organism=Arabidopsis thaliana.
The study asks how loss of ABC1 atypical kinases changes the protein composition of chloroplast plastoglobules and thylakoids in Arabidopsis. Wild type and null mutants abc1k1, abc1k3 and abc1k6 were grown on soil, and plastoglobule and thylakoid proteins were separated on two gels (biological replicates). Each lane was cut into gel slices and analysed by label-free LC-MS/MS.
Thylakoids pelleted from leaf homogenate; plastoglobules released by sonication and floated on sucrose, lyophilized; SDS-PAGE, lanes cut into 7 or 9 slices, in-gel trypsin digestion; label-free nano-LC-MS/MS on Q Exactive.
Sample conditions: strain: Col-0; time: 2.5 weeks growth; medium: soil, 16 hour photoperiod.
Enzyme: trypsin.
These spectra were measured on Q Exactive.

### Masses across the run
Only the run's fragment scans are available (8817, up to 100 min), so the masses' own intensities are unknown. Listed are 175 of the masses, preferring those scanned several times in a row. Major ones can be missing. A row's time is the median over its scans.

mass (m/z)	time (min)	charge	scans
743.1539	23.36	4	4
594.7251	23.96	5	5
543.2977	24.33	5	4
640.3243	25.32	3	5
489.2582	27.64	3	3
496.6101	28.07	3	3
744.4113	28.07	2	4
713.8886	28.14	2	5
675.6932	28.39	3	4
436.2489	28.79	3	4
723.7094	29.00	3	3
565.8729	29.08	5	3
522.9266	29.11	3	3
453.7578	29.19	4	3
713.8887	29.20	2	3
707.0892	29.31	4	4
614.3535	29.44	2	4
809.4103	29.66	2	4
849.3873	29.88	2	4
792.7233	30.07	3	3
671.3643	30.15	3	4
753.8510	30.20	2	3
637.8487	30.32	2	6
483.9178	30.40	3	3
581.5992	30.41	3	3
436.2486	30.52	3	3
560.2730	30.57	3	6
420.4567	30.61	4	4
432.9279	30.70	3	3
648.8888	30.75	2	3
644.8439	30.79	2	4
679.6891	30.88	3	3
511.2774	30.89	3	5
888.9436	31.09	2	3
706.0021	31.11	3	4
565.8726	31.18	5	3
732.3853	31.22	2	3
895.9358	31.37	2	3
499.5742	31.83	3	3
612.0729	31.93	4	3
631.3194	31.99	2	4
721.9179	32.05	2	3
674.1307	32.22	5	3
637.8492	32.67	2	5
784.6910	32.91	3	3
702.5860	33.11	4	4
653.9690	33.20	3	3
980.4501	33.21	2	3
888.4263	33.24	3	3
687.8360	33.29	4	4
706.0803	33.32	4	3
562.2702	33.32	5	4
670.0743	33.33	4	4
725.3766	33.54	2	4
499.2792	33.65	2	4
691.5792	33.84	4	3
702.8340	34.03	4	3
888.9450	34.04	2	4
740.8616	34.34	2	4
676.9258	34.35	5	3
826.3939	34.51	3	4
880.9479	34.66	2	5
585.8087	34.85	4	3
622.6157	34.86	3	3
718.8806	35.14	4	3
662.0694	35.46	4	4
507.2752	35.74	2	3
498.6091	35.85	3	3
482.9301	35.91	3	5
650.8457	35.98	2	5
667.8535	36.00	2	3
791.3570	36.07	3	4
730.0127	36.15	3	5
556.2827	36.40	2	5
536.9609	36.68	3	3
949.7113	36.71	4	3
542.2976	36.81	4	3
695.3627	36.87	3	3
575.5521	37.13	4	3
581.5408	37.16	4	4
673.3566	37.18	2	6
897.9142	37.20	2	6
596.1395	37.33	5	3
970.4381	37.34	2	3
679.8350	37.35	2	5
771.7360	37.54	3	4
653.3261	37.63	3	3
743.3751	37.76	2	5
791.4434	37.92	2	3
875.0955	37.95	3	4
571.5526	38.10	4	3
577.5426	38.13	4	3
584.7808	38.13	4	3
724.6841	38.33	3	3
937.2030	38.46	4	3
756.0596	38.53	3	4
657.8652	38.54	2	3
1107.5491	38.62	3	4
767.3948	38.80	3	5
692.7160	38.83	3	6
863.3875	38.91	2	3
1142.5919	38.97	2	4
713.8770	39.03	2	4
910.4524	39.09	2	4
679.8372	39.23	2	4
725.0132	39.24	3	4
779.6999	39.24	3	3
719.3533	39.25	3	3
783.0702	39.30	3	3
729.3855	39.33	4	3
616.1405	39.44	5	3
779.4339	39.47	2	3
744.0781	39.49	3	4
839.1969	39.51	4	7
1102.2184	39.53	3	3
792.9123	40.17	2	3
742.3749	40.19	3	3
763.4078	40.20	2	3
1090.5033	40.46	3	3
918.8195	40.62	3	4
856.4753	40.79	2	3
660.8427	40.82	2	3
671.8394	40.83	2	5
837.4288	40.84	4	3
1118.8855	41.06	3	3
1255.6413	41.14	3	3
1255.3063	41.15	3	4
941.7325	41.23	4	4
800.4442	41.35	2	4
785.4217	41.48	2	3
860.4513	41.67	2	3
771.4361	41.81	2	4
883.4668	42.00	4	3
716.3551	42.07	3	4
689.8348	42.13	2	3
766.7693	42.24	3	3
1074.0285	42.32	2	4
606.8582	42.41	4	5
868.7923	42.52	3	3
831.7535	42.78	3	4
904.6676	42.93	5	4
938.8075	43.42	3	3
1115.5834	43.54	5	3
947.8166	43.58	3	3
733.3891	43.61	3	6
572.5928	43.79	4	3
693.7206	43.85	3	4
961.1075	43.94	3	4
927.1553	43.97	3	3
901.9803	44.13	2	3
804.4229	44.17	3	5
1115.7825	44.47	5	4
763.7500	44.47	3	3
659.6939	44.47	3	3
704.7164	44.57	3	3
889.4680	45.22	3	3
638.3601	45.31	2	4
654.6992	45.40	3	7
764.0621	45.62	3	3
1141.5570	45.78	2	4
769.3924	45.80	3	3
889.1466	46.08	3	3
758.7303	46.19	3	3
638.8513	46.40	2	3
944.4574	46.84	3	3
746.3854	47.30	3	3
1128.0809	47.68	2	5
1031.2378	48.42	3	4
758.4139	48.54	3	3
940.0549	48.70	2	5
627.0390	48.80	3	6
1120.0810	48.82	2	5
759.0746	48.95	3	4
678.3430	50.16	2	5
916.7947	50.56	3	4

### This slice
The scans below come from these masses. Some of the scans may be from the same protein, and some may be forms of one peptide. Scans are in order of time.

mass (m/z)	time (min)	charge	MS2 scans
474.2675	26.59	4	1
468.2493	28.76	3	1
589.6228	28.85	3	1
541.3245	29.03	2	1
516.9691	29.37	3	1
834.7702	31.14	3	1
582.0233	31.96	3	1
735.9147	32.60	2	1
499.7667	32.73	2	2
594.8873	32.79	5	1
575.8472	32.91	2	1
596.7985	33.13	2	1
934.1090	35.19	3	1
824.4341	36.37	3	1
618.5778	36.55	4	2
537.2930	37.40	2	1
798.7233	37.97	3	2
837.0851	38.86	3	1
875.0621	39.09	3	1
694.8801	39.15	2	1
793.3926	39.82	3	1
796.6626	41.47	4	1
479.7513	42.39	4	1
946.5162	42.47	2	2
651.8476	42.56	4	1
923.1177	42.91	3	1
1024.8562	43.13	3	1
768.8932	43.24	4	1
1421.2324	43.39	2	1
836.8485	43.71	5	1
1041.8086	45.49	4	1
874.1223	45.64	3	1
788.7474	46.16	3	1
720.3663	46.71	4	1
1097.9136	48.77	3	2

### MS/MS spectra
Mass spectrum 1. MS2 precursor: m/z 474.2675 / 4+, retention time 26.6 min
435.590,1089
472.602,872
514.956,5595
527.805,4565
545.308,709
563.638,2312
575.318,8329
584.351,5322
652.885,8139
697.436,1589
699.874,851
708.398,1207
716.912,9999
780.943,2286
Sequence: AVYQQHLSNRPVNVLR
Conf.: highly likely, 90%
Source protein: Ferredoxin-dependent glutamate synthase 1, chloroplastic/mitochondrial (GLU1, Q9ZNZ7)
Fragment annotation: 716.912 y12²⁺, 575.318 y14³⁺, 652.885 y11²⁺, 584.351 y10²⁺, 527.805 y9²⁺, 780.943 y13²⁺, 697.436 y6, 708.398 y12-NH3²⁺, 435.590 y11³⁺

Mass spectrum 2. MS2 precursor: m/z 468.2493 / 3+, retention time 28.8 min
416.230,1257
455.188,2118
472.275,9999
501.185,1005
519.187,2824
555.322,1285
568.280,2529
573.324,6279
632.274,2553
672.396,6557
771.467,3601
Sequence: GM[+15.9949]AGGEIVVTPVEK
Conf.: highly likely, 90%
Source protein: Ferredoxin-dependent glutamate synthase 1, chloroplastic/mitochondrial (GLU1, Q9ZNZ7)
Fragment annotation: 472.275 y4, 672.396 y6, 573.324 y5, 771.467 y7, 519.187 b6, 632.274 b7, 455.188 b6-CH4SO, 555.322 y5-H2O, 501.185 b6-H2O

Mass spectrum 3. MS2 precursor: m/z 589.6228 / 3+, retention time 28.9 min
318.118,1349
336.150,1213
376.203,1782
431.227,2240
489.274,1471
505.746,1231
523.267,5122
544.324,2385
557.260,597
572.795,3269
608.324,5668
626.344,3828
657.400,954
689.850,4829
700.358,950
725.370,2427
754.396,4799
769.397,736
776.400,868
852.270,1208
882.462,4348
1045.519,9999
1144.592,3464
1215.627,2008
Sequence: SETAYAVYQQHLSNR
Conf.: almost certain, 99%
Source protein: Ferredoxin-dependent glutamate synthase 1, chloroplastic/mitochondrial (GLU1, Q9ZNZ7)
Fragment annotation: 1045.519 y8, 608.324 y10²⁺, 523.267 y8²⁺, 689.850 y11²⁺, 754.396 y6, 882.462 y7, 626.344 y5, 1144.592 y9, 572.795 y9²⁺, 725.370 y12²⁺, 1215.627 y10, 376.203 y3, 489.274 y4

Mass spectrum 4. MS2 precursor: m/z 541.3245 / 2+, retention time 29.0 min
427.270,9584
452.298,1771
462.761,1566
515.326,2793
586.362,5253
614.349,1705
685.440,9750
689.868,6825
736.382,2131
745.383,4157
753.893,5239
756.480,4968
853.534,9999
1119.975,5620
Sequence: VEPAVAIVQR
Conf.: almost certain, 99%
Source protein: Ferredoxin-dependent glutamate synthase 1, chloroplastic/mitochondrial (GLU1, Q9ZNZ7)
Fragment annotation: 853.534 y8, 685.440 y6, 427.270 y8²⁺, 756.480 y7

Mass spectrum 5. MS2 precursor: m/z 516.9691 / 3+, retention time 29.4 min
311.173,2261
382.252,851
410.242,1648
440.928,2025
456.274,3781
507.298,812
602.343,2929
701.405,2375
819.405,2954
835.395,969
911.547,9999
Sequence: EVPVNVPIVGK[+57.0215]NAR
Conf.: less likely, 35%
Source protein: Ferredoxin-dependent glutamate synthase 1, chloroplastic/mitochondrial (GLU1, Q9ZNZ7), if the peptide is right
Fragment annotation: 911.547 y8, 456.274 y8²⁺, 602.343 y5, 701.405 y6, 311.173 int PVN, 440.928 y12³⁺, 410.242 int VPVN

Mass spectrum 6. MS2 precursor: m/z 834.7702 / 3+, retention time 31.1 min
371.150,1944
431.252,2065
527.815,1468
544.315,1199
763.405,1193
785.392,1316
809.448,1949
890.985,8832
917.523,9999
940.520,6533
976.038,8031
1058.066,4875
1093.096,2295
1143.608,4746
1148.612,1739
Sequence: SETAYAVYQQH[+57.0215]LSNRPVNVLR
Conf.: less likely, 35%
Source protein: Ferredoxin-dependent glutamate synthase 1, chloroplastic/mitochondrial (GLU1, Q9ZNZ7), if the peptide is right
Fragment annotation: 890.985 y14²⁺, 976.038 y16²⁺, 940.520 y15²⁺, 1143.608 y19²⁺, 1093.096 y18²⁺, 809.448 y13²⁺, 371.150 b4-H2O, 527.815 y9²⁺

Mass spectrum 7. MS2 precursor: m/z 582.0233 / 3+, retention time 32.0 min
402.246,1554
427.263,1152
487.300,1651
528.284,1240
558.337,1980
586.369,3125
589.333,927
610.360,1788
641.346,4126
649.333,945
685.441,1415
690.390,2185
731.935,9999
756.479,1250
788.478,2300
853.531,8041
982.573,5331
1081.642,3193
Against scan 4, this peptide measures about 662.41 Da heavier. Shared peaks include that scan's y6, y7, y8 and y8²⁺.
Sequence: APIPVGKVEPAVAIVQR
Conf.: almost certain, 99%
Source protein: Ferredoxin-dependent glutamate synthase 1, chloroplastic/mitochondrial (GLU1, Q9ZNZ7)
Fragment annotation: 731.935 y14²⁺, 853.531 y8, 982.573 y9, 1081.642 y10, 586.369 y5, 788.478 y15²⁺, 610.360 int PVGKVE, 402.246 y3, 685.441 y6, 756.479 y7, 427.263 y8²⁺

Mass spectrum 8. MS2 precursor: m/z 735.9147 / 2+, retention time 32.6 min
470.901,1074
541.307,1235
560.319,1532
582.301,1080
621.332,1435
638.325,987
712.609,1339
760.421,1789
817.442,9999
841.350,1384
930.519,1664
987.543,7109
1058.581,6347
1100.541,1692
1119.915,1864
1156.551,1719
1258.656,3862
Sequence: LVAEAGIGTVAS[+27.9949]GVAK
Conf.: less likely, 25%
Other contenders: LVAEAGIGT[+27.9949]VASGVAK, less likely, 15%
Source protein: Ferredoxin-dependent glutamate synthase 1, chloroplastic/mitochondrial (GLU1, Q9ZNZ7), if the peptide is right
Fragment annotation (first sequence): 817.442 y9, 987.543 y11, 1058.581 y12, 1258.656 y14, 760.421 y8, 930.519 y10, 621.332 y14-NH3²⁺, 541.307 b6

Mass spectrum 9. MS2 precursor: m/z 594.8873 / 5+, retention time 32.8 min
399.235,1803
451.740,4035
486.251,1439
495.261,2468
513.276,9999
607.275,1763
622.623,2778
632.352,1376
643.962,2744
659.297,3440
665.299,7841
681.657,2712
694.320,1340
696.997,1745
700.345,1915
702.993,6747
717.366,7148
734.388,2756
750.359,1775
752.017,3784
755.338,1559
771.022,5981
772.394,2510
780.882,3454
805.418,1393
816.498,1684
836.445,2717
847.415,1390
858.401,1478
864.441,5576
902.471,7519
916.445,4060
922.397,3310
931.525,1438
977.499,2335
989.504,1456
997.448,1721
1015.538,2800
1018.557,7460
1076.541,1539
Sequence: RLENFGFIQFRPGGEYHSNNPEM[+15.9949]SK
Conf.: highly likely, 90%
Source protein: Ferredoxin-dependent glutamate synthase 1, chloroplastic/mitochondrial (GLU1, Q9ZNZ7)
Fragment annotation: 513.276 b4, 665.299 y17³⁺, 717.366 b6, 702.993 y18³⁺, 771.022 y20³⁺, 864.441 b7, 752.017 y19³⁺, 922.397 y8, 836.445 a7, 495.261 b4-H2O, 700.345 b6-NH3, 399.235 b3, 607.275 y5, 997.448 y17²⁺, 858.401 y8-CH4SO, 847.415 b7-NH3

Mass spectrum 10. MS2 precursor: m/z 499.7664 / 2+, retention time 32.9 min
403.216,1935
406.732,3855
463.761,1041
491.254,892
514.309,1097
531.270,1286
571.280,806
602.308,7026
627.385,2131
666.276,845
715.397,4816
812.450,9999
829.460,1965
Sequence: WPLAQPMR
Conf.: almost certain, 99%
Source protein: Ferredoxin-dependent glutamate synthase 1, chloroplastic/mitochondrial (GLU1, Q9ZNZ7)
Fragment annotation: 812.450 y7, 602.308 y5, 715.397 y6, 406.732 y7²⁺, 403.216 y3, 531.270 y4, 491.254 p-NH3²⁺

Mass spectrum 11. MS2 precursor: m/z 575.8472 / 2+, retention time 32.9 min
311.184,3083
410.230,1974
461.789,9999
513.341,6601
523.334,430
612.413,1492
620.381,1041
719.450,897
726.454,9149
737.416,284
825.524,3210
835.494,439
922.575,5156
Sequence: EVPVNVPIVGK
Conf.: almost certain, 99%
Source protein: Ferredoxin-dependent glutamate synthase 1, chloroplastic/mitochondrial (GLU1, Q9ZNZ7)
Fragment annotation: 461.789 y9²⁺, 726.454 y7, 513.341 y5, 922.575 y9, 825.524 y8, 612.413 y6, 620.381 int PVNVPI

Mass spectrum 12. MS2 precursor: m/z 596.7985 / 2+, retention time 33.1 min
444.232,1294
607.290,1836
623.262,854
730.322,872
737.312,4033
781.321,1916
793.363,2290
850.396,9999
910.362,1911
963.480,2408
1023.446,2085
Sequence: GATILNEW[+31.9898]EK
Conf.: about even, 40%
Source protein: Ferredoxin-dependent glutamate synthase 1, chloroplastic/mitochondrial (GLU1, Q9ZNZ7), if the peptide is right
Fragment annotation: 850.396 y6, 737.312 y5, 963.480 y7, 623.262 y4

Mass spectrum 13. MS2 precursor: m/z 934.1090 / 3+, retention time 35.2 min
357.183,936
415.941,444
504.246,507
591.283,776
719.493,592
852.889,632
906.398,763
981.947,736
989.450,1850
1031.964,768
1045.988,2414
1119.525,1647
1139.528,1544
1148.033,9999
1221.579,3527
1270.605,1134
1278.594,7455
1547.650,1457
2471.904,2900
Sequence: LENFGFIQFRPGGEYHSNNPEMSK picked at isotope +2
Conf.: highly likely, 90%
Source protein: Ferredoxin-dependent glutamate synthase 1, chloroplastic/mitochondrial (GLU1, Q9ZNZ7)
Fragment annotation: 1148.033 y20²⁺, 1278.594 y22²⁺, 1221.579 y21²⁺, 1045.988 y18²⁺, 989.450 y17²⁺, 1119.525 y19²⁺, 1139.528 y20-NH3²⁺, 357.183 b3, 591.283 y5, 906.398 y8, 504.246 b4

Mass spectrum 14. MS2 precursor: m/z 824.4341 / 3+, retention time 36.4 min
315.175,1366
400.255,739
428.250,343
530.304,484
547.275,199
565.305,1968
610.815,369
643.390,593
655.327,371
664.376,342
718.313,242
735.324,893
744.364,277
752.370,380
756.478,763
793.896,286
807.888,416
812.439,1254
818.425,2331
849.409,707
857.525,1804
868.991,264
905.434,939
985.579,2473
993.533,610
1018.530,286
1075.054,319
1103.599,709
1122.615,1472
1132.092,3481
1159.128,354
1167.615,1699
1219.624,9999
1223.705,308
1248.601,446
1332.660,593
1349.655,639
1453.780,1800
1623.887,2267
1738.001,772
Sequence: HAGGPWELGLTETHQTLIANGLR
Conf.: almost certain, 99%
Source protein: Ferredoxin-dependent glutamate synthase 1, chloroplastic/mitochondrial (GLU1, Q9ZNZ7)
Fragment annotation: 1132.092 y21²⁺, 985.579 y9, 818.425 p-H2O³⁺, 1623.887 y15, 857.525 y8, 1453.780 y13, 1167.615 y22²⁺, 812.439 y15²⁺, 905.434 b9, 735.324 b7, 756.478 y7, 1103.599 y20²⁺, 849.409 b16-H2O²⁺, 1349.655 b13, 643.390 y6, 530.304 y5, 1248.601 b12, 807.888 b15²⁺, 1223.705 y11, 1018.530 b10, 868.991 y16²⁺

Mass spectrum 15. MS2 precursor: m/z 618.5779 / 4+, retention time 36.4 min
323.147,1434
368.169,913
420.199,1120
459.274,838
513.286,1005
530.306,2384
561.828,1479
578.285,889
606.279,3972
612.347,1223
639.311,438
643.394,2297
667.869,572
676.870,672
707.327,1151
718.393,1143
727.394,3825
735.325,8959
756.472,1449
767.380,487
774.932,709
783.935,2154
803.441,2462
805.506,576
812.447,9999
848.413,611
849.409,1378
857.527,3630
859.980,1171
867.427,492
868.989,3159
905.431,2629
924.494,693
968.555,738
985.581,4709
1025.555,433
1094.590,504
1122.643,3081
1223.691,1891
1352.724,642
Same neutral mass as scan 14, at another charge and at about the same time. Recurring here: that scan's y5, y6, y7, y8, y9, y11, y15²⁺ and y16²⁺.
Sequence: HAGGPWELGLTETHQTLIANGLR
Conf.: almost certain, 99%
Source protein: Ferredoxin-dependent glutamate synthase 1, chloroplastic/mitochondrial (GLU1, Q9ZNZ7)
Fragment annotation: 812.447 y15²⁺, 735.325 b7, 985.581 y9, 606.279 b6, 727.394 y13²⁺, 857.527 y8, 868.989 y16²⁺, 1122.643 y10, 905.431 b9, 803.441 y15-H2O²⁺, 530.306 y5, 643.394 y6, 783.935 y14²⁺, 1223.691 y11, 561.828 y10²⁺, 756.472 y7, 323.147 b4, 849.409 b16-H2O²⁺, 612.347 y11²⁺, 859.980 y16-H2O²⁺, 707.327 a7, 718.393 y13-H2O²⁺, 420.199 b5, 513.286 y5-NH3, 368.169 b7²⁺, 578.285 a6, 459.274 y4, 968.555 y9-NH3, 774.932 y14-H2O²⁺, 924.494 y17-H2O²⁺, 676.870 y12²⁺, 1352.724 y12, 848.413 b8, 667.869 y12-H2O²⁺, 1094.590 y20-H2O²⁺

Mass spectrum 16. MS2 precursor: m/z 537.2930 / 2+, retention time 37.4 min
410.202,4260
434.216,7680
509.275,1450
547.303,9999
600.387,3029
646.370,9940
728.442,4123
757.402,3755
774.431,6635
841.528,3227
Sequence: EGLQVLGW[+15.9949]R
Conf.: more likely than not, 70%
Source protein: Ferredoxin-dependent glutamate synthase 1, chloroplastic/mitochondrial (GLU1, Q9ZNZ7), if the peptide is right
Fragment annotation: 547.303 y4, 646.370 y5, 434.216 y3, 774.431 y6, 410.202 b4-H2O, 757.402 y6-NH3, 509.275 b5-H2O

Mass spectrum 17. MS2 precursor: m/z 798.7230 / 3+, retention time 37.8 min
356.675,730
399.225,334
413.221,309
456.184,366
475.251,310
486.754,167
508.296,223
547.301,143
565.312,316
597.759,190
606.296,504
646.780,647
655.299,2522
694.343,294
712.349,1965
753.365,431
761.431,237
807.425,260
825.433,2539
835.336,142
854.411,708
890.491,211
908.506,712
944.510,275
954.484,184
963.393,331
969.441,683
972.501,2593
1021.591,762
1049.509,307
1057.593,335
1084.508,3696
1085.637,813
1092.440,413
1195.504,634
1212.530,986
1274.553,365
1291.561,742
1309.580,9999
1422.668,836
Sequence: LHTGVGM[+15.9949]IFLPQDDTFMQEAK
Conf.: almost certain, 99%
Source protein: Ferredoxin-dependent glutamate synthase 1, chloroplastic/mitochondrial (GLU1, Q9ZNZ7)
Fragment annotation: 1309.580 y11, 972.501 b9, 825.433 b8, 655.299 y11²⁺, 712.349 b7, 1212.530 y10, 1422.668 y12, 1021.591 b10-CH4SO, 1291.561 y11-H2O, 356.675 b7²⁺, 908.506 b9-CH4SO, 854.411 y7, 969.441 y8, 646.780 y11-NH3²⁺, 1195.504 y10-NH3, 606.296 y5, 753.365 y6, 565.312 b6, 475.251 y4, 413.221 b8²⁺, 694.343 b7-H2O, 944.510 a9, 807.425 b8-H2O, 761.431 b8-CH4SO, 508.296 b5, 597.759 y10-H2O²⁺, 954.484 b9-H2O, 486.754 b9²⁺, 547.301 b6-H2O

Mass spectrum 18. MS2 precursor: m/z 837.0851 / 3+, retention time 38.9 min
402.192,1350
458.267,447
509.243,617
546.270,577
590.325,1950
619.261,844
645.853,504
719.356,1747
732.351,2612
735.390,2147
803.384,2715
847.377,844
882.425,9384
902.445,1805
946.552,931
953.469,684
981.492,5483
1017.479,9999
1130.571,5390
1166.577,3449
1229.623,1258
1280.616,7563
Sequence: LGPGM[+15.9949]M[+15.9949]IAVDLVNGQVYENTEVK
Conf.: almost certain, 98%
Source protein: Ferredoxin-dependent glutamate synthase 1, chloroplastic/mitochondrial (GLU1, Q9ZNZ7)
Fragment annotation: 1017.479 b10, 882.425 y7, 1280.616 y11, 981.492 y8, 1130.571 b11, 1166.577 y10, 803.384 b8, 732.351 b7, 590.325 y5, 902.445 b9, 719.356 y6, 1229.623 b12, 619.261 b6, 546.270 y9-H2O²⁺, 458.267 y4-H2O

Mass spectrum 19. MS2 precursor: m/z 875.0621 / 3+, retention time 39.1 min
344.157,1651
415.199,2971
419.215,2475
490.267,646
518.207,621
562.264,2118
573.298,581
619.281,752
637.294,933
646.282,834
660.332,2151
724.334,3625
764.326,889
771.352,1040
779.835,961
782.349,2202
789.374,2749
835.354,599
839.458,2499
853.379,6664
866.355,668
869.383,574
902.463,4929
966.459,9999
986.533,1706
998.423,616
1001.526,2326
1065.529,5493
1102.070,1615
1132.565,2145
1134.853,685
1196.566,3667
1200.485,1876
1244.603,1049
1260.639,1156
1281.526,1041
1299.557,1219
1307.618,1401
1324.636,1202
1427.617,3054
Sequence: SQQAFGYSSEDVQMVIESM[+15.9949]ASQGK
Conf.: almost certain, 99%
Source protein: Ferredoxin-dependent glutamate synthase 1, chloroplastic/mitochondrial (GLU1, Q9ZNZ7)
Fragment annotation: 966.459 y9, 853.379 y8, 1065.529 y10, 902.463 y9-CH4SO, 1196.566 y11, 724.334 y7, 1427.617 b13, 415.199 b4, 789.374 y8-CH4SO, 1001.526 y10-CH4SO, 782.349 b7, 660.332 y7-CH4SO, 1132.565 y11-CH4SO, 562.264 b5, 1200.485 b11, 344.157 b3, 1307.618 y12-NH3, 1299.557 b12, 1324.636 y12, 1260.639 y12-CH4SO, 1281.526 b12-H2O, 637.294 y6, 619.281 b6, 490.267 y5, 835.354 y8-H2O, 573.298 y6-CH4SO, 869.383 b8

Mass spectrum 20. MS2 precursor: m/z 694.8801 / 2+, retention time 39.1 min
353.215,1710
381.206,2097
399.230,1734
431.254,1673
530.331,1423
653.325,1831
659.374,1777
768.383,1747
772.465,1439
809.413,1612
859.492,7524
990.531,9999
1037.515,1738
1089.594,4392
Sequence: EGLVMSLEVNIGK
Conf.: almost certain, 99%
Source protein: Ferredoxin-dependent glutamate synthase 1, chloroplastic/mitochondrial (GLU1, Q9ZNZ7) (or a close relative)
Fragment annotation: 990.531 y9, 859.492 y8, 1089.594 y10, 381.206 b4-H2O, 659.374 y6, 399.230 b4, 431.254 y4, 772.465 y7, 530.331 y5

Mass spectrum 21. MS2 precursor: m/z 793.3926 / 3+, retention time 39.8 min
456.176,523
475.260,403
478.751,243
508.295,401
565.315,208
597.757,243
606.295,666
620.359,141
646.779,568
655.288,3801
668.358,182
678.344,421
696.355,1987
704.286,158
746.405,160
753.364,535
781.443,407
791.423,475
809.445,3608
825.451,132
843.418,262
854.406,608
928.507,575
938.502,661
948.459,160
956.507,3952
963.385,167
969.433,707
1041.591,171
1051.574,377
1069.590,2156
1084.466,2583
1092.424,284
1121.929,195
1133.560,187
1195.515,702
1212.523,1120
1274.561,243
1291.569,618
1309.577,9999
Compared with scan 17, this peptide measures about 15.99 Da lighter. The peaks in common include that scan's y4, y5, y6, y7, y8, y10, y11 and y11²⁺. Shifted by that mass, divided by the ion's charge: scan 17's b7 to 696.355, b8 to 809.445, b9 to 956.507, b9²⁺ to 478.751.
Sequence: LHTGVGMIFLPQDDTFMQEAK
Conf.: almost certain, 99%
Source protein: Ferredoxin-dependent glutamate synthase 1, chloroplastic/mitochondrial (GLU1, Q9ZNZ7)
Fragment annotation: 1309.577 y11, 956.507 b9, 655.288 y11²⁺, 809.445 b8, 1084.466 y9, 1069.590 b10, 696.355 b7, 1212.523 y10, 969.433 y8, 1195.515 y10-NH3, 606.295 y5, 938.502 b9-H2O, 1291.569 y11-H2O, 854.406 y7, 928.507 a9, 646.779 y11-NH3²⁺, 753.364 y6, 456.176 int PQDD, 791.423 b8-H2O, 678.344 b7-H2O, 781.443 a8, 475.260 y4, 508.295 b5, 1051.574 b10-H2O, 478.751 b9²⁺, 597.757 y10-H2O²⁺, 565.315 b6, 668.358 a7, 1041.591 a10

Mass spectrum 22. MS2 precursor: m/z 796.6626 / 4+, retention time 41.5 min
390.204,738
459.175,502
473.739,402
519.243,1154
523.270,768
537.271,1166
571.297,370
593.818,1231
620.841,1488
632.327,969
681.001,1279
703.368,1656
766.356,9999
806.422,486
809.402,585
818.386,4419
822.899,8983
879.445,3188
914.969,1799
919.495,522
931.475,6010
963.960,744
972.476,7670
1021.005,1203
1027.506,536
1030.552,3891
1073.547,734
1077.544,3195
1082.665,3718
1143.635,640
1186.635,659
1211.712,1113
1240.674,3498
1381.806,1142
Sequence: KQEVHTN[-17.0265]GPVLDDDILADPLVIDAIENEK
Conf.: about even, 40%
Other contenders: KQ[-17.0265]EVHTNGPVLDDDILADPLVIDAIENEK, less likely, 15%; KQ[-17.0265]EVHTNGPVLDDDIIADPLVIDAIENEK, less likely, 15%
Source protein: Ferredoxin-dependent glutamate synthase 1, chloroplastic/mitochondrial (GLU1, Q9ZNZ7), if the peptide is right
Fragment annotation (first sequence): 766.356 b14²⁺, 822.899 b15²⁺, 972.476 b18²⁺, 931.475 y8, 818.386 y7, 1030.552 y9, 1240.674 y11, 1077.544 b20²⁺, 879.445 b16²⁺, 914.969 b17²⁺, 703.368 y6, 620.841 y11²⁺, 681.001 b19³⁺, 593.818 b11²⁺, 1021.005 b19²⁺, 537.271 b10²⁺, 519.243 y4, 632.327 y5, 963.960 b18-NH3²⁺, 390.204 y3, 1073.547 b10, 1186.635 b11, 1143.635 y10, 459.175 int LDDD

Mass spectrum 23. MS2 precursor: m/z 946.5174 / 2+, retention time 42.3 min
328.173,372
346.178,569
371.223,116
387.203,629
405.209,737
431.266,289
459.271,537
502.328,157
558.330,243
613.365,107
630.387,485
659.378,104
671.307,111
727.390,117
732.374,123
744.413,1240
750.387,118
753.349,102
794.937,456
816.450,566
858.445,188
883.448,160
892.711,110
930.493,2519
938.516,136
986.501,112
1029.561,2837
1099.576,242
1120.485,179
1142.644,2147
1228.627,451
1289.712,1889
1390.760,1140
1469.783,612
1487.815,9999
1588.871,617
Sequence: FGVTPTFLVNADQLEIK
Conf.: almost certain, 99%
Source protein: Ferredoxin-dependent glutamate synthase 1, chloroplastic/mitochondrial (GLU1, Q9ZNZ7) (or a close relative)
Fragment annotation: 1487.815 y13, 1029.561 y9, 930.493 y8, 1142.644 y10, 1289.712 y11, 744.413 y13²⁺, 1390.760 y12, 405.209 b4, 387.203 b4-H2O, 1588.871 y14, 346.178 int PTF, 816.450 y7, 630.387 y5, 794.937 y14²⁺, 558.330 int PTFLV, 502.328 y4, 732.374 b7-H2O, 750.387 b7, 613.365 y5-NH3

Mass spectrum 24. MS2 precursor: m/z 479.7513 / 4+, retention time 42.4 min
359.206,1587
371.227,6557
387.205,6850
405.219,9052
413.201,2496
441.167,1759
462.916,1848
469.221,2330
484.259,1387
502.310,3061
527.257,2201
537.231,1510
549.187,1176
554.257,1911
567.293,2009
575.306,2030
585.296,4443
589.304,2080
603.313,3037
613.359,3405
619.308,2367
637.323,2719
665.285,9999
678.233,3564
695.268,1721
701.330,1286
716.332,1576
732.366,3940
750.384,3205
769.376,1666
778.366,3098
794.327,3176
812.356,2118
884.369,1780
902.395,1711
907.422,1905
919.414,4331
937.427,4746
Sequence: FGVTPTFLVNADQLEIK, carrying an aluminium ion in place of three protons (+23.958 Da) at an undetermined site
Conf.: about even, 40%
Source protein: Ferredoxin-dependent glutamate synthase 1, chloroplastic/mitochondrial (GLU1, Q9ZNZ7) (or a close relative), if the peptide is right
Fragment annotation: 405.219 b4, 387.205 b4-H2O, 937.427 y8-NH3, 585.296 b6-H2O, 732.366 b7-H2O, 750.384 b7, 603.313 b6, 637.323 y5-NH3, 413.201 y3, 469.221 y8-NH3²⁺, 527.257 y9²⁺, 769.376 y6, 484.259 b5-H2O

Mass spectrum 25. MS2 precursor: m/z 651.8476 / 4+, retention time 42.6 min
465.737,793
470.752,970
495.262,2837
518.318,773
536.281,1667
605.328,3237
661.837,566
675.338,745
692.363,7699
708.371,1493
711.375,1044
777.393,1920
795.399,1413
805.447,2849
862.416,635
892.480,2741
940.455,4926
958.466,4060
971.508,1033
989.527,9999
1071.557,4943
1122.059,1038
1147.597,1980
Sequence: TQHLDLSYLLSSVGTPSLSSTEIR
Conf.: highly likely, 90%
Source protein: Ferredoxin-dependent glutamate synthase 1, chloroplastic/mitochondrial (GLU1, Q9ZNZ7)
Fragment annotation: 989.527 y9, 692.363 y6, 1071.557 b9, 940.455 b8-H2O, 958.466 b8, 605.328 y5, 805.447 y7, 495.262 y9²⁺, 892.480 y8, 1147.597 y11, 777.393 b7-H2O, 536.281 b9²⁺, 708.371 b6, 795.399 b7, 971.508 y9-H2O, 675.338 y6-NH3

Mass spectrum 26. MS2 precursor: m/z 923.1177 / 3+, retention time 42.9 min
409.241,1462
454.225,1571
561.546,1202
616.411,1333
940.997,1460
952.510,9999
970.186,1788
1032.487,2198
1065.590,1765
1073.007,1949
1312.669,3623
Sequence: AVATESWGTELYFC[+57.0215]SLSNQTIVYK
Conf.: about even, 60%
Source protein: Ferredoxin-dependent glutamate synthase 1, chloroplastic/mitochondrial (GLU1, Q9ZNZ7), if the peptide is right
Fragment annotation: 952.510 y8, 1312.669 y11, 1065.590 y9, 454.225 b5-H2O, 409.241 y3

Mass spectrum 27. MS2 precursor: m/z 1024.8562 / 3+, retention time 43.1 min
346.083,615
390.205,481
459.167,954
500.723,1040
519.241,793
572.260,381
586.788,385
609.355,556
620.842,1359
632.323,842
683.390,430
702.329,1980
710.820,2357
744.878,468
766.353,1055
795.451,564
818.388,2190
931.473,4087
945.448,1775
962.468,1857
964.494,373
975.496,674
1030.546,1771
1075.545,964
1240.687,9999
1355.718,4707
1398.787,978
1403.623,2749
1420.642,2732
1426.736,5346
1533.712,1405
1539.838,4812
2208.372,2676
Sequence: QEVHTNGPVLDDDILADPLVIDAIENEK
Conf.: about even, 50%
Other contenders: QEVHTNGPVLDDDIIADPLVIDAIENEK, about even, 50%
Source protein: Ferredoxin-dependent glutamate synthase 1, chloroplastic/mitochondrial (GLU1, Q9ZNZ7)
Fragment annotation (first sequence): 1240.687 y11, 1426.736 y13, 1539.838 y14, 1355.718 y12, 931.473 y8, 1403.623 b13-NH3, 1420.642 b13, 710.820 b13²⁺, 818.388 y7, 962.468 b9, 945.448 b9-NH3, 1030.546 y9, 1533.712 b14, 620.842 y11²⁺, 766.353 b7, 1075.545 b10, 632.323 y5, 519.241 y4, 390.205 y3, 586.788 b11-H2O²⁺

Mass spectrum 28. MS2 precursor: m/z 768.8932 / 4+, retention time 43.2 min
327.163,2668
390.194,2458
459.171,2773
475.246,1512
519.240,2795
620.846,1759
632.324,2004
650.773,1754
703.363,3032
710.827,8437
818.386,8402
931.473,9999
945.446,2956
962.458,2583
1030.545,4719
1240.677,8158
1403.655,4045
Sequence: QEVHTNGPVLDDDILADPLVIDAIENEK
Conf.: about even, 45%
Other contenders: QEVHTNGPVLDDDIIADPLVIDAIENEK, about even, 45%
Source protein: Ferredoxin-dependent glutamate synthase 1, chloroplastic/mitochondrial (GLU1, Q9ZNZ7)
Fragment annotation (first sequence): 931.473 y8, 710.827 b13²⁺, 818.386 y7, 1240.677 y11, 1030.545 y9, 703.363 y6, 945.446 b9-NH3, 519.240 y4, 459.171 int LDDD, 962.458 b9, 390.194 y3, 632.324 y5, 620.846 y11²⁺

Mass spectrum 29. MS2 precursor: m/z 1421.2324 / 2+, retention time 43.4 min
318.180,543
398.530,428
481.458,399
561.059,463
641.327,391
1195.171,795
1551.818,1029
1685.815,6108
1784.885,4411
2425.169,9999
Sequence: IGFVPEEATIVGNTC[+57.0215]LYGATGGQIFAR
Conf.: about even, 60%
Source protein: Ferredoxin-dependent glutamate synthase 1, chloroplastic/mitochondrial (GLU1, Q9ZNZ7), if the peptide is right
Fragment annotation: 2425.169 y23, 1685.815 y16, 1784.885 y17, 318.180 b3

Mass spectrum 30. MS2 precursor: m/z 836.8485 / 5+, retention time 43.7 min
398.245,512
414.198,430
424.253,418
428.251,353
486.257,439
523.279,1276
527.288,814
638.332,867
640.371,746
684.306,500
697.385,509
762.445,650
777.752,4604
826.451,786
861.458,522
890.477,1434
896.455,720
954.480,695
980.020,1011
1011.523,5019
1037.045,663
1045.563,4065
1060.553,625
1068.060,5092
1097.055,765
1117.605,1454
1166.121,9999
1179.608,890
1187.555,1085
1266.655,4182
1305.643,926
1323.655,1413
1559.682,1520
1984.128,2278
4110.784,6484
Sequence: GNILELGPENASQVILSNPVLNEGALEELM[+15.9949]KDQYLKPK
Conf.: highly likely, 90%
Source protein: Ferredoxin-dependent glutamate synthase 1, chloroplastic/mitochondrial (GLU1, Q9ZNZ7)
Fragment annotation: 1166.121 y20²⁺, 1068.060 y18²⁺, 1011.523 y17²⁺, 777.752 y20³⁺, 1266.655 y22²⁺, 1117.605 y19²⁺, 1323.655 b13, 1305.643 b13-H2O, 527.288 b5, 640.371 b6, 954.480 y16²⁺, 861.458 y14²⁺, 398.245 b4, 697.385 b7, 414.198 int LNEG, 428.251 int SQVI

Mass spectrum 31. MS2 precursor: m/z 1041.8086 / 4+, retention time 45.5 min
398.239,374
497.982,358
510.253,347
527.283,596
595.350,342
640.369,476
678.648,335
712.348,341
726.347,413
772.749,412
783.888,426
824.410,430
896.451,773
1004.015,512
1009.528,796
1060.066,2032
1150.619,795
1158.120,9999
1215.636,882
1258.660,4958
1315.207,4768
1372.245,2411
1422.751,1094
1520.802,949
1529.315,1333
Relative to scan 30, the neutral mass is about 16.00 Da lighter. Recurring here: that scan's b4, b5 and b6. Moved by the same mass, divided by the ion's charge: scan 30's y18²⁺ to 1060.066, y20²⁺ to 1158.120, y22²⁺ to 1258.660.
Sequence: GNILELGPENASQVILSNPVLNEGALEELMKDQYLKPK
Conf.: about even, 60%
Source protein: Ferredoxin-dependent glutamate synthase 1, chloroplastic/mitochondrial (GLU1, Q9ZNZ7), if the peptide is right
Fragment annotation: 1158.120 y20²⁺, 1258.660 y22²⁺, 1315.207 y23²⁺, 1060.066 y18²⁺, 1150.619 y9, 527.283 b5, 640.369 b6, 398.239 b4, 510.253 b5-NH3

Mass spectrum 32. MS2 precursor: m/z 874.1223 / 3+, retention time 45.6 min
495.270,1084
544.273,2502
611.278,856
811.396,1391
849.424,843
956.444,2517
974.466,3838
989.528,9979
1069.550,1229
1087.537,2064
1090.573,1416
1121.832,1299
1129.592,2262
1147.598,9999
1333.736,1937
Sequence: TQH[+15.9949]LDLSYLLSSVGTPSLSSTEIR
Conf.: less likely, 35%
Source protein: Ferredoxin-dependent glutamate synthase 1, chloroplastic/mitochondrial (GLU1, Q9ZNZ7), if the peptide is right
Fragment annotation: 1147.598 y11, 989.528 y9, 974.466 b8, 956.444 b8-H2O, 544.273 b9²⁺, 1129.592 y11-H2O, 1087.537 b9, 1090.573 y10, 811.396 b7, 495.270 y9²⁺, 611.278 b5

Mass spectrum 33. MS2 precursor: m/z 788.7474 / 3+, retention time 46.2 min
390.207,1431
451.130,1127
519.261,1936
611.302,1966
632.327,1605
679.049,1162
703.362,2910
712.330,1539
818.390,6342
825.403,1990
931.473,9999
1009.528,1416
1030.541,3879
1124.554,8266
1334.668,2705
Sequence: GPVLDDDILADPLVIDAIENEK
Conf.: about even, 45%
Other contenders: GPVLDDDIIADPLVIDAIENEK, about even, 45%
Source protein: Ferredoxin-dependent glutamate synthase 1, chloroplastic/mitochondrial (GLU1, Q9ZNZ7)
Fragment annotation (first sequence): 931.473 y8, 1124.554 b11, 818.390 y7, 1030.541 y9, 703.362 y6, 825.403 b8, 632.327 y5, 1009.528 b10

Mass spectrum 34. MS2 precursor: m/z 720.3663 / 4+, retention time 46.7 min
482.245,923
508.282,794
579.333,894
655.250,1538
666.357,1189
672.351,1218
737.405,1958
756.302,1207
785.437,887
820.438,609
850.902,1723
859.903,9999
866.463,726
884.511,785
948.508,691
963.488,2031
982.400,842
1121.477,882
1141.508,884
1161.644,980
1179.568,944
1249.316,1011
Sequence: YLPLFWQLVPPSEEDTPEASAAYVR
Conf.: highly likely, 90%
Source protein: Ferredoxin-dependent glutamate synthase 1, chloroplastic/mitochondrial (GLU1, Q9ZNZ7)
Fragment annotation: 859.903 y16²⁺, 963.488 y9, 737.405 y7, 850.902 y16-H2O²⁺, 672.351 int PLFWQ, 666.357 y6, 1179.568 y11, 482.245 y9²⁺, 579.333 y5, 785.437 int PLFWQL, 508.282 y4, 948.508 b7, 820.438 b6

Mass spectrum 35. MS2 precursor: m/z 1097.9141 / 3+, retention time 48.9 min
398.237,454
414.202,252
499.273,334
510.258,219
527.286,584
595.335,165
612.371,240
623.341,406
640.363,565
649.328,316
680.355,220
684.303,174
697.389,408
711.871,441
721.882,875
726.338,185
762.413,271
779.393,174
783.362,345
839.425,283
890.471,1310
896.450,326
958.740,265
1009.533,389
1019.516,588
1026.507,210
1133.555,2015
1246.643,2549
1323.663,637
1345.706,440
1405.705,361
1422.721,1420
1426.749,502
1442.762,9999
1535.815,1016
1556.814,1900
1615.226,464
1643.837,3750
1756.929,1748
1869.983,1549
Against scan 30, this peptide measures about 888.49 Da lighter. Recurring here: that scan's b4, b5, b6, b7 and b13. Moved by the same mass, divided by the ion's charge: that scan's y20²⁺ to 721.882 (y13²⁺ here).
Sequence: GNILELGPENASQVILSNPVLNEGALEELMK
Conf.: almost certain, 99%
Source protein: Ferredoxin-dependent glutamate synthase 1, chloroplastic/mitochondrial (GLU1, Q9ZNZ7)
Fragment annotation: 1442.762 y13, 1643.837 y15, 1246.643 y11, 1133.555 y10, 1556.814 y14, 1756.929 y16, 1869.983 y17, 1422.721 b14, 890.471 y8, 1535.815 b15, 721.882 y13²⁺, 1323.663 b13, 1019.516 y9, 527.286 b5, 640.363 b6, 398.237 b4, 1345.706 y12, 697.389 b7, 623.341 b6-NH3, 1405.705 b14-NH3, 649.328 y5, 762.413 y6, 414.202 int LNEG, 612.371 a6, 680.355 b7-NH3, 510.258 y9²⁺

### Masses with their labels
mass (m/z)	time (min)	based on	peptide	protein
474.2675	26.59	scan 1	AVYQQHLSNRPVNVLR	GLU1
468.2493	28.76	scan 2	GM[+15.9949]AGGEIVVTPVEK	GLU1
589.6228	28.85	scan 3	SETAYAVYQQHLSNR	GLU1
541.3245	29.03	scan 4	VEPAVAIVQR	GLU1
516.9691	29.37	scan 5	EVPVNVPIVGK[+57.0215]NAR (only a guess)	GLU1, if the peptide is right
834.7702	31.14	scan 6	SETAYAVYQQH[+57.0215]LSNRPVNVLR (only a guess)	GLU1, if the peptide is right
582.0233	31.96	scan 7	APIPVGKVEPAVAIVQR	GLU1
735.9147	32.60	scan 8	LVAEAGIGTVAS[+27.9949]GVAK (only a guess)	GLU1, if the peptide is right
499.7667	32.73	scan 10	WPLAQPMR	GLU1
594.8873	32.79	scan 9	RLENFGFIQFRPGGEYHSNNPEM[+15.9949]SK	GLU1
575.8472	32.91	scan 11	EVPVNVPIVGK	GLU1
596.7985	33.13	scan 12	GATILNEW[+31.9898]EK (only a guess)	GLU1, if the peptide is right
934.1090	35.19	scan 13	LENFGFIQFRPGGEYHSNNPEMSK picked at isotope +2	GLU1
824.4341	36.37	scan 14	HAGGPWELGLTETHQTLIANGLR	GLU1
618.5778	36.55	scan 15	HAGGPWELGLTETHQTLIANGLR	GLU1
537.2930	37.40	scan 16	EGLQVLGW[+15.9949]R (uncertain)	GLU1, if the peptide is right
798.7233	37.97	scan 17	LHTGVGM[+15.9949]IFLPQDDTFMQEAK	GLU1
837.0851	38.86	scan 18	LGPGM[+15.9949]M[+15.9949]IAVDLVNGQVYENTEVK	GLU1
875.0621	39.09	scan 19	SQQAFGYSSEDVQMVIESM[+15.9949]ASQGK	GLU1
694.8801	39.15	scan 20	EGLVMSLEVNIGK	GLU1 (or a close relative)
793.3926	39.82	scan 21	LHTGVGMIFLPQDDTFMQEAK	GLU1
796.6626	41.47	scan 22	KQEVHTN[-17.0265]GPVLDDDILADPLVIDAIENEK (only a guess)	GLU1, if the peptide is right
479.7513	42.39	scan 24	FGVTPTFLVNADQLEIK with an aluminium ion in place of three protons (+23.958 Da) (unlocalised) (only a guess)	GLU1 (or a close relative), if the peptide is right
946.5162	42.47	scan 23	FGVTPTFLVNADQLEIK	GLU1 (or a close relative)
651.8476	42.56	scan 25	TQHLDLSYLLSSVGTPSLSSTEIR	GLU1
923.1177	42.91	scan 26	AVATESWGTELYFC[+57.0215]SLSNQTIVYK (uncertain)	GLU1, if the peptide is right
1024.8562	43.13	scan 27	QEVHTNGPVLDDDILADPLVIDAIENEK (I or L uncertain)	GLU1
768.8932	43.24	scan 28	QEVHTNGPVLDDDILADPLVIDAIENEK (I or L uncertain)	GLU1
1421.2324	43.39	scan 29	IGFVPEEATIVGNTC[+57.0215]LYGATGGQIFAR (uncertain)	GLU1, if the peptide is right
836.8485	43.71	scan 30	GNILELGPENASQVILSNPVLNEGALEELM[+15.9949]KDQYLKPK	GLU1
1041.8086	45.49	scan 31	GNILELGPENASQVILSNPVLNEGALEELMKDQYLKPK (uncertain)	GLU1, if the peptide is right
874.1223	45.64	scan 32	TQH[+15.9949]LDLSYLLSSVGTPSLSSTEIR (only a guess)	GLU1, if the peptide is right
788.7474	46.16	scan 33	GPVLDDDILADPLVIDAIENEK (I or L uncertain)	GLU1
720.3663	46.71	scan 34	YLPLFWQLVPPSEEDTPEASAAYVR	GLU1
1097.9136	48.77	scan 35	GNILELGPENASQVILSNPVLNEGALEELMK	GLU1

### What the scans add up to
- Scans 1, 2, 3, 4, 7, 9, 10, 11, 13, 14, 15, 17, 18, 19, 20, 21, 23, 25, 27, 28, 30, 33, 34 and 35: 21 peptides of Ferredoxin-dependent glutamate synthase 1, chloroplastic/mitochondrial (GLU1, Q9ZNZ7). These scans cover residues 175-195, 214-224, 325-332, 494-516, 555-578, 621-633, 635-672, 890-914, 924-944, 954-970, 1050-1066, 1175-1197, 1313-1336, 1338-1365, 1436-1449 and 1587-1611 of its 1622 residues. 2 of the peptides could also come from a close relative. Scans 5, 6, 8, 12, 16, 22, 24, 26, 29, 31 and 32 may belong here too.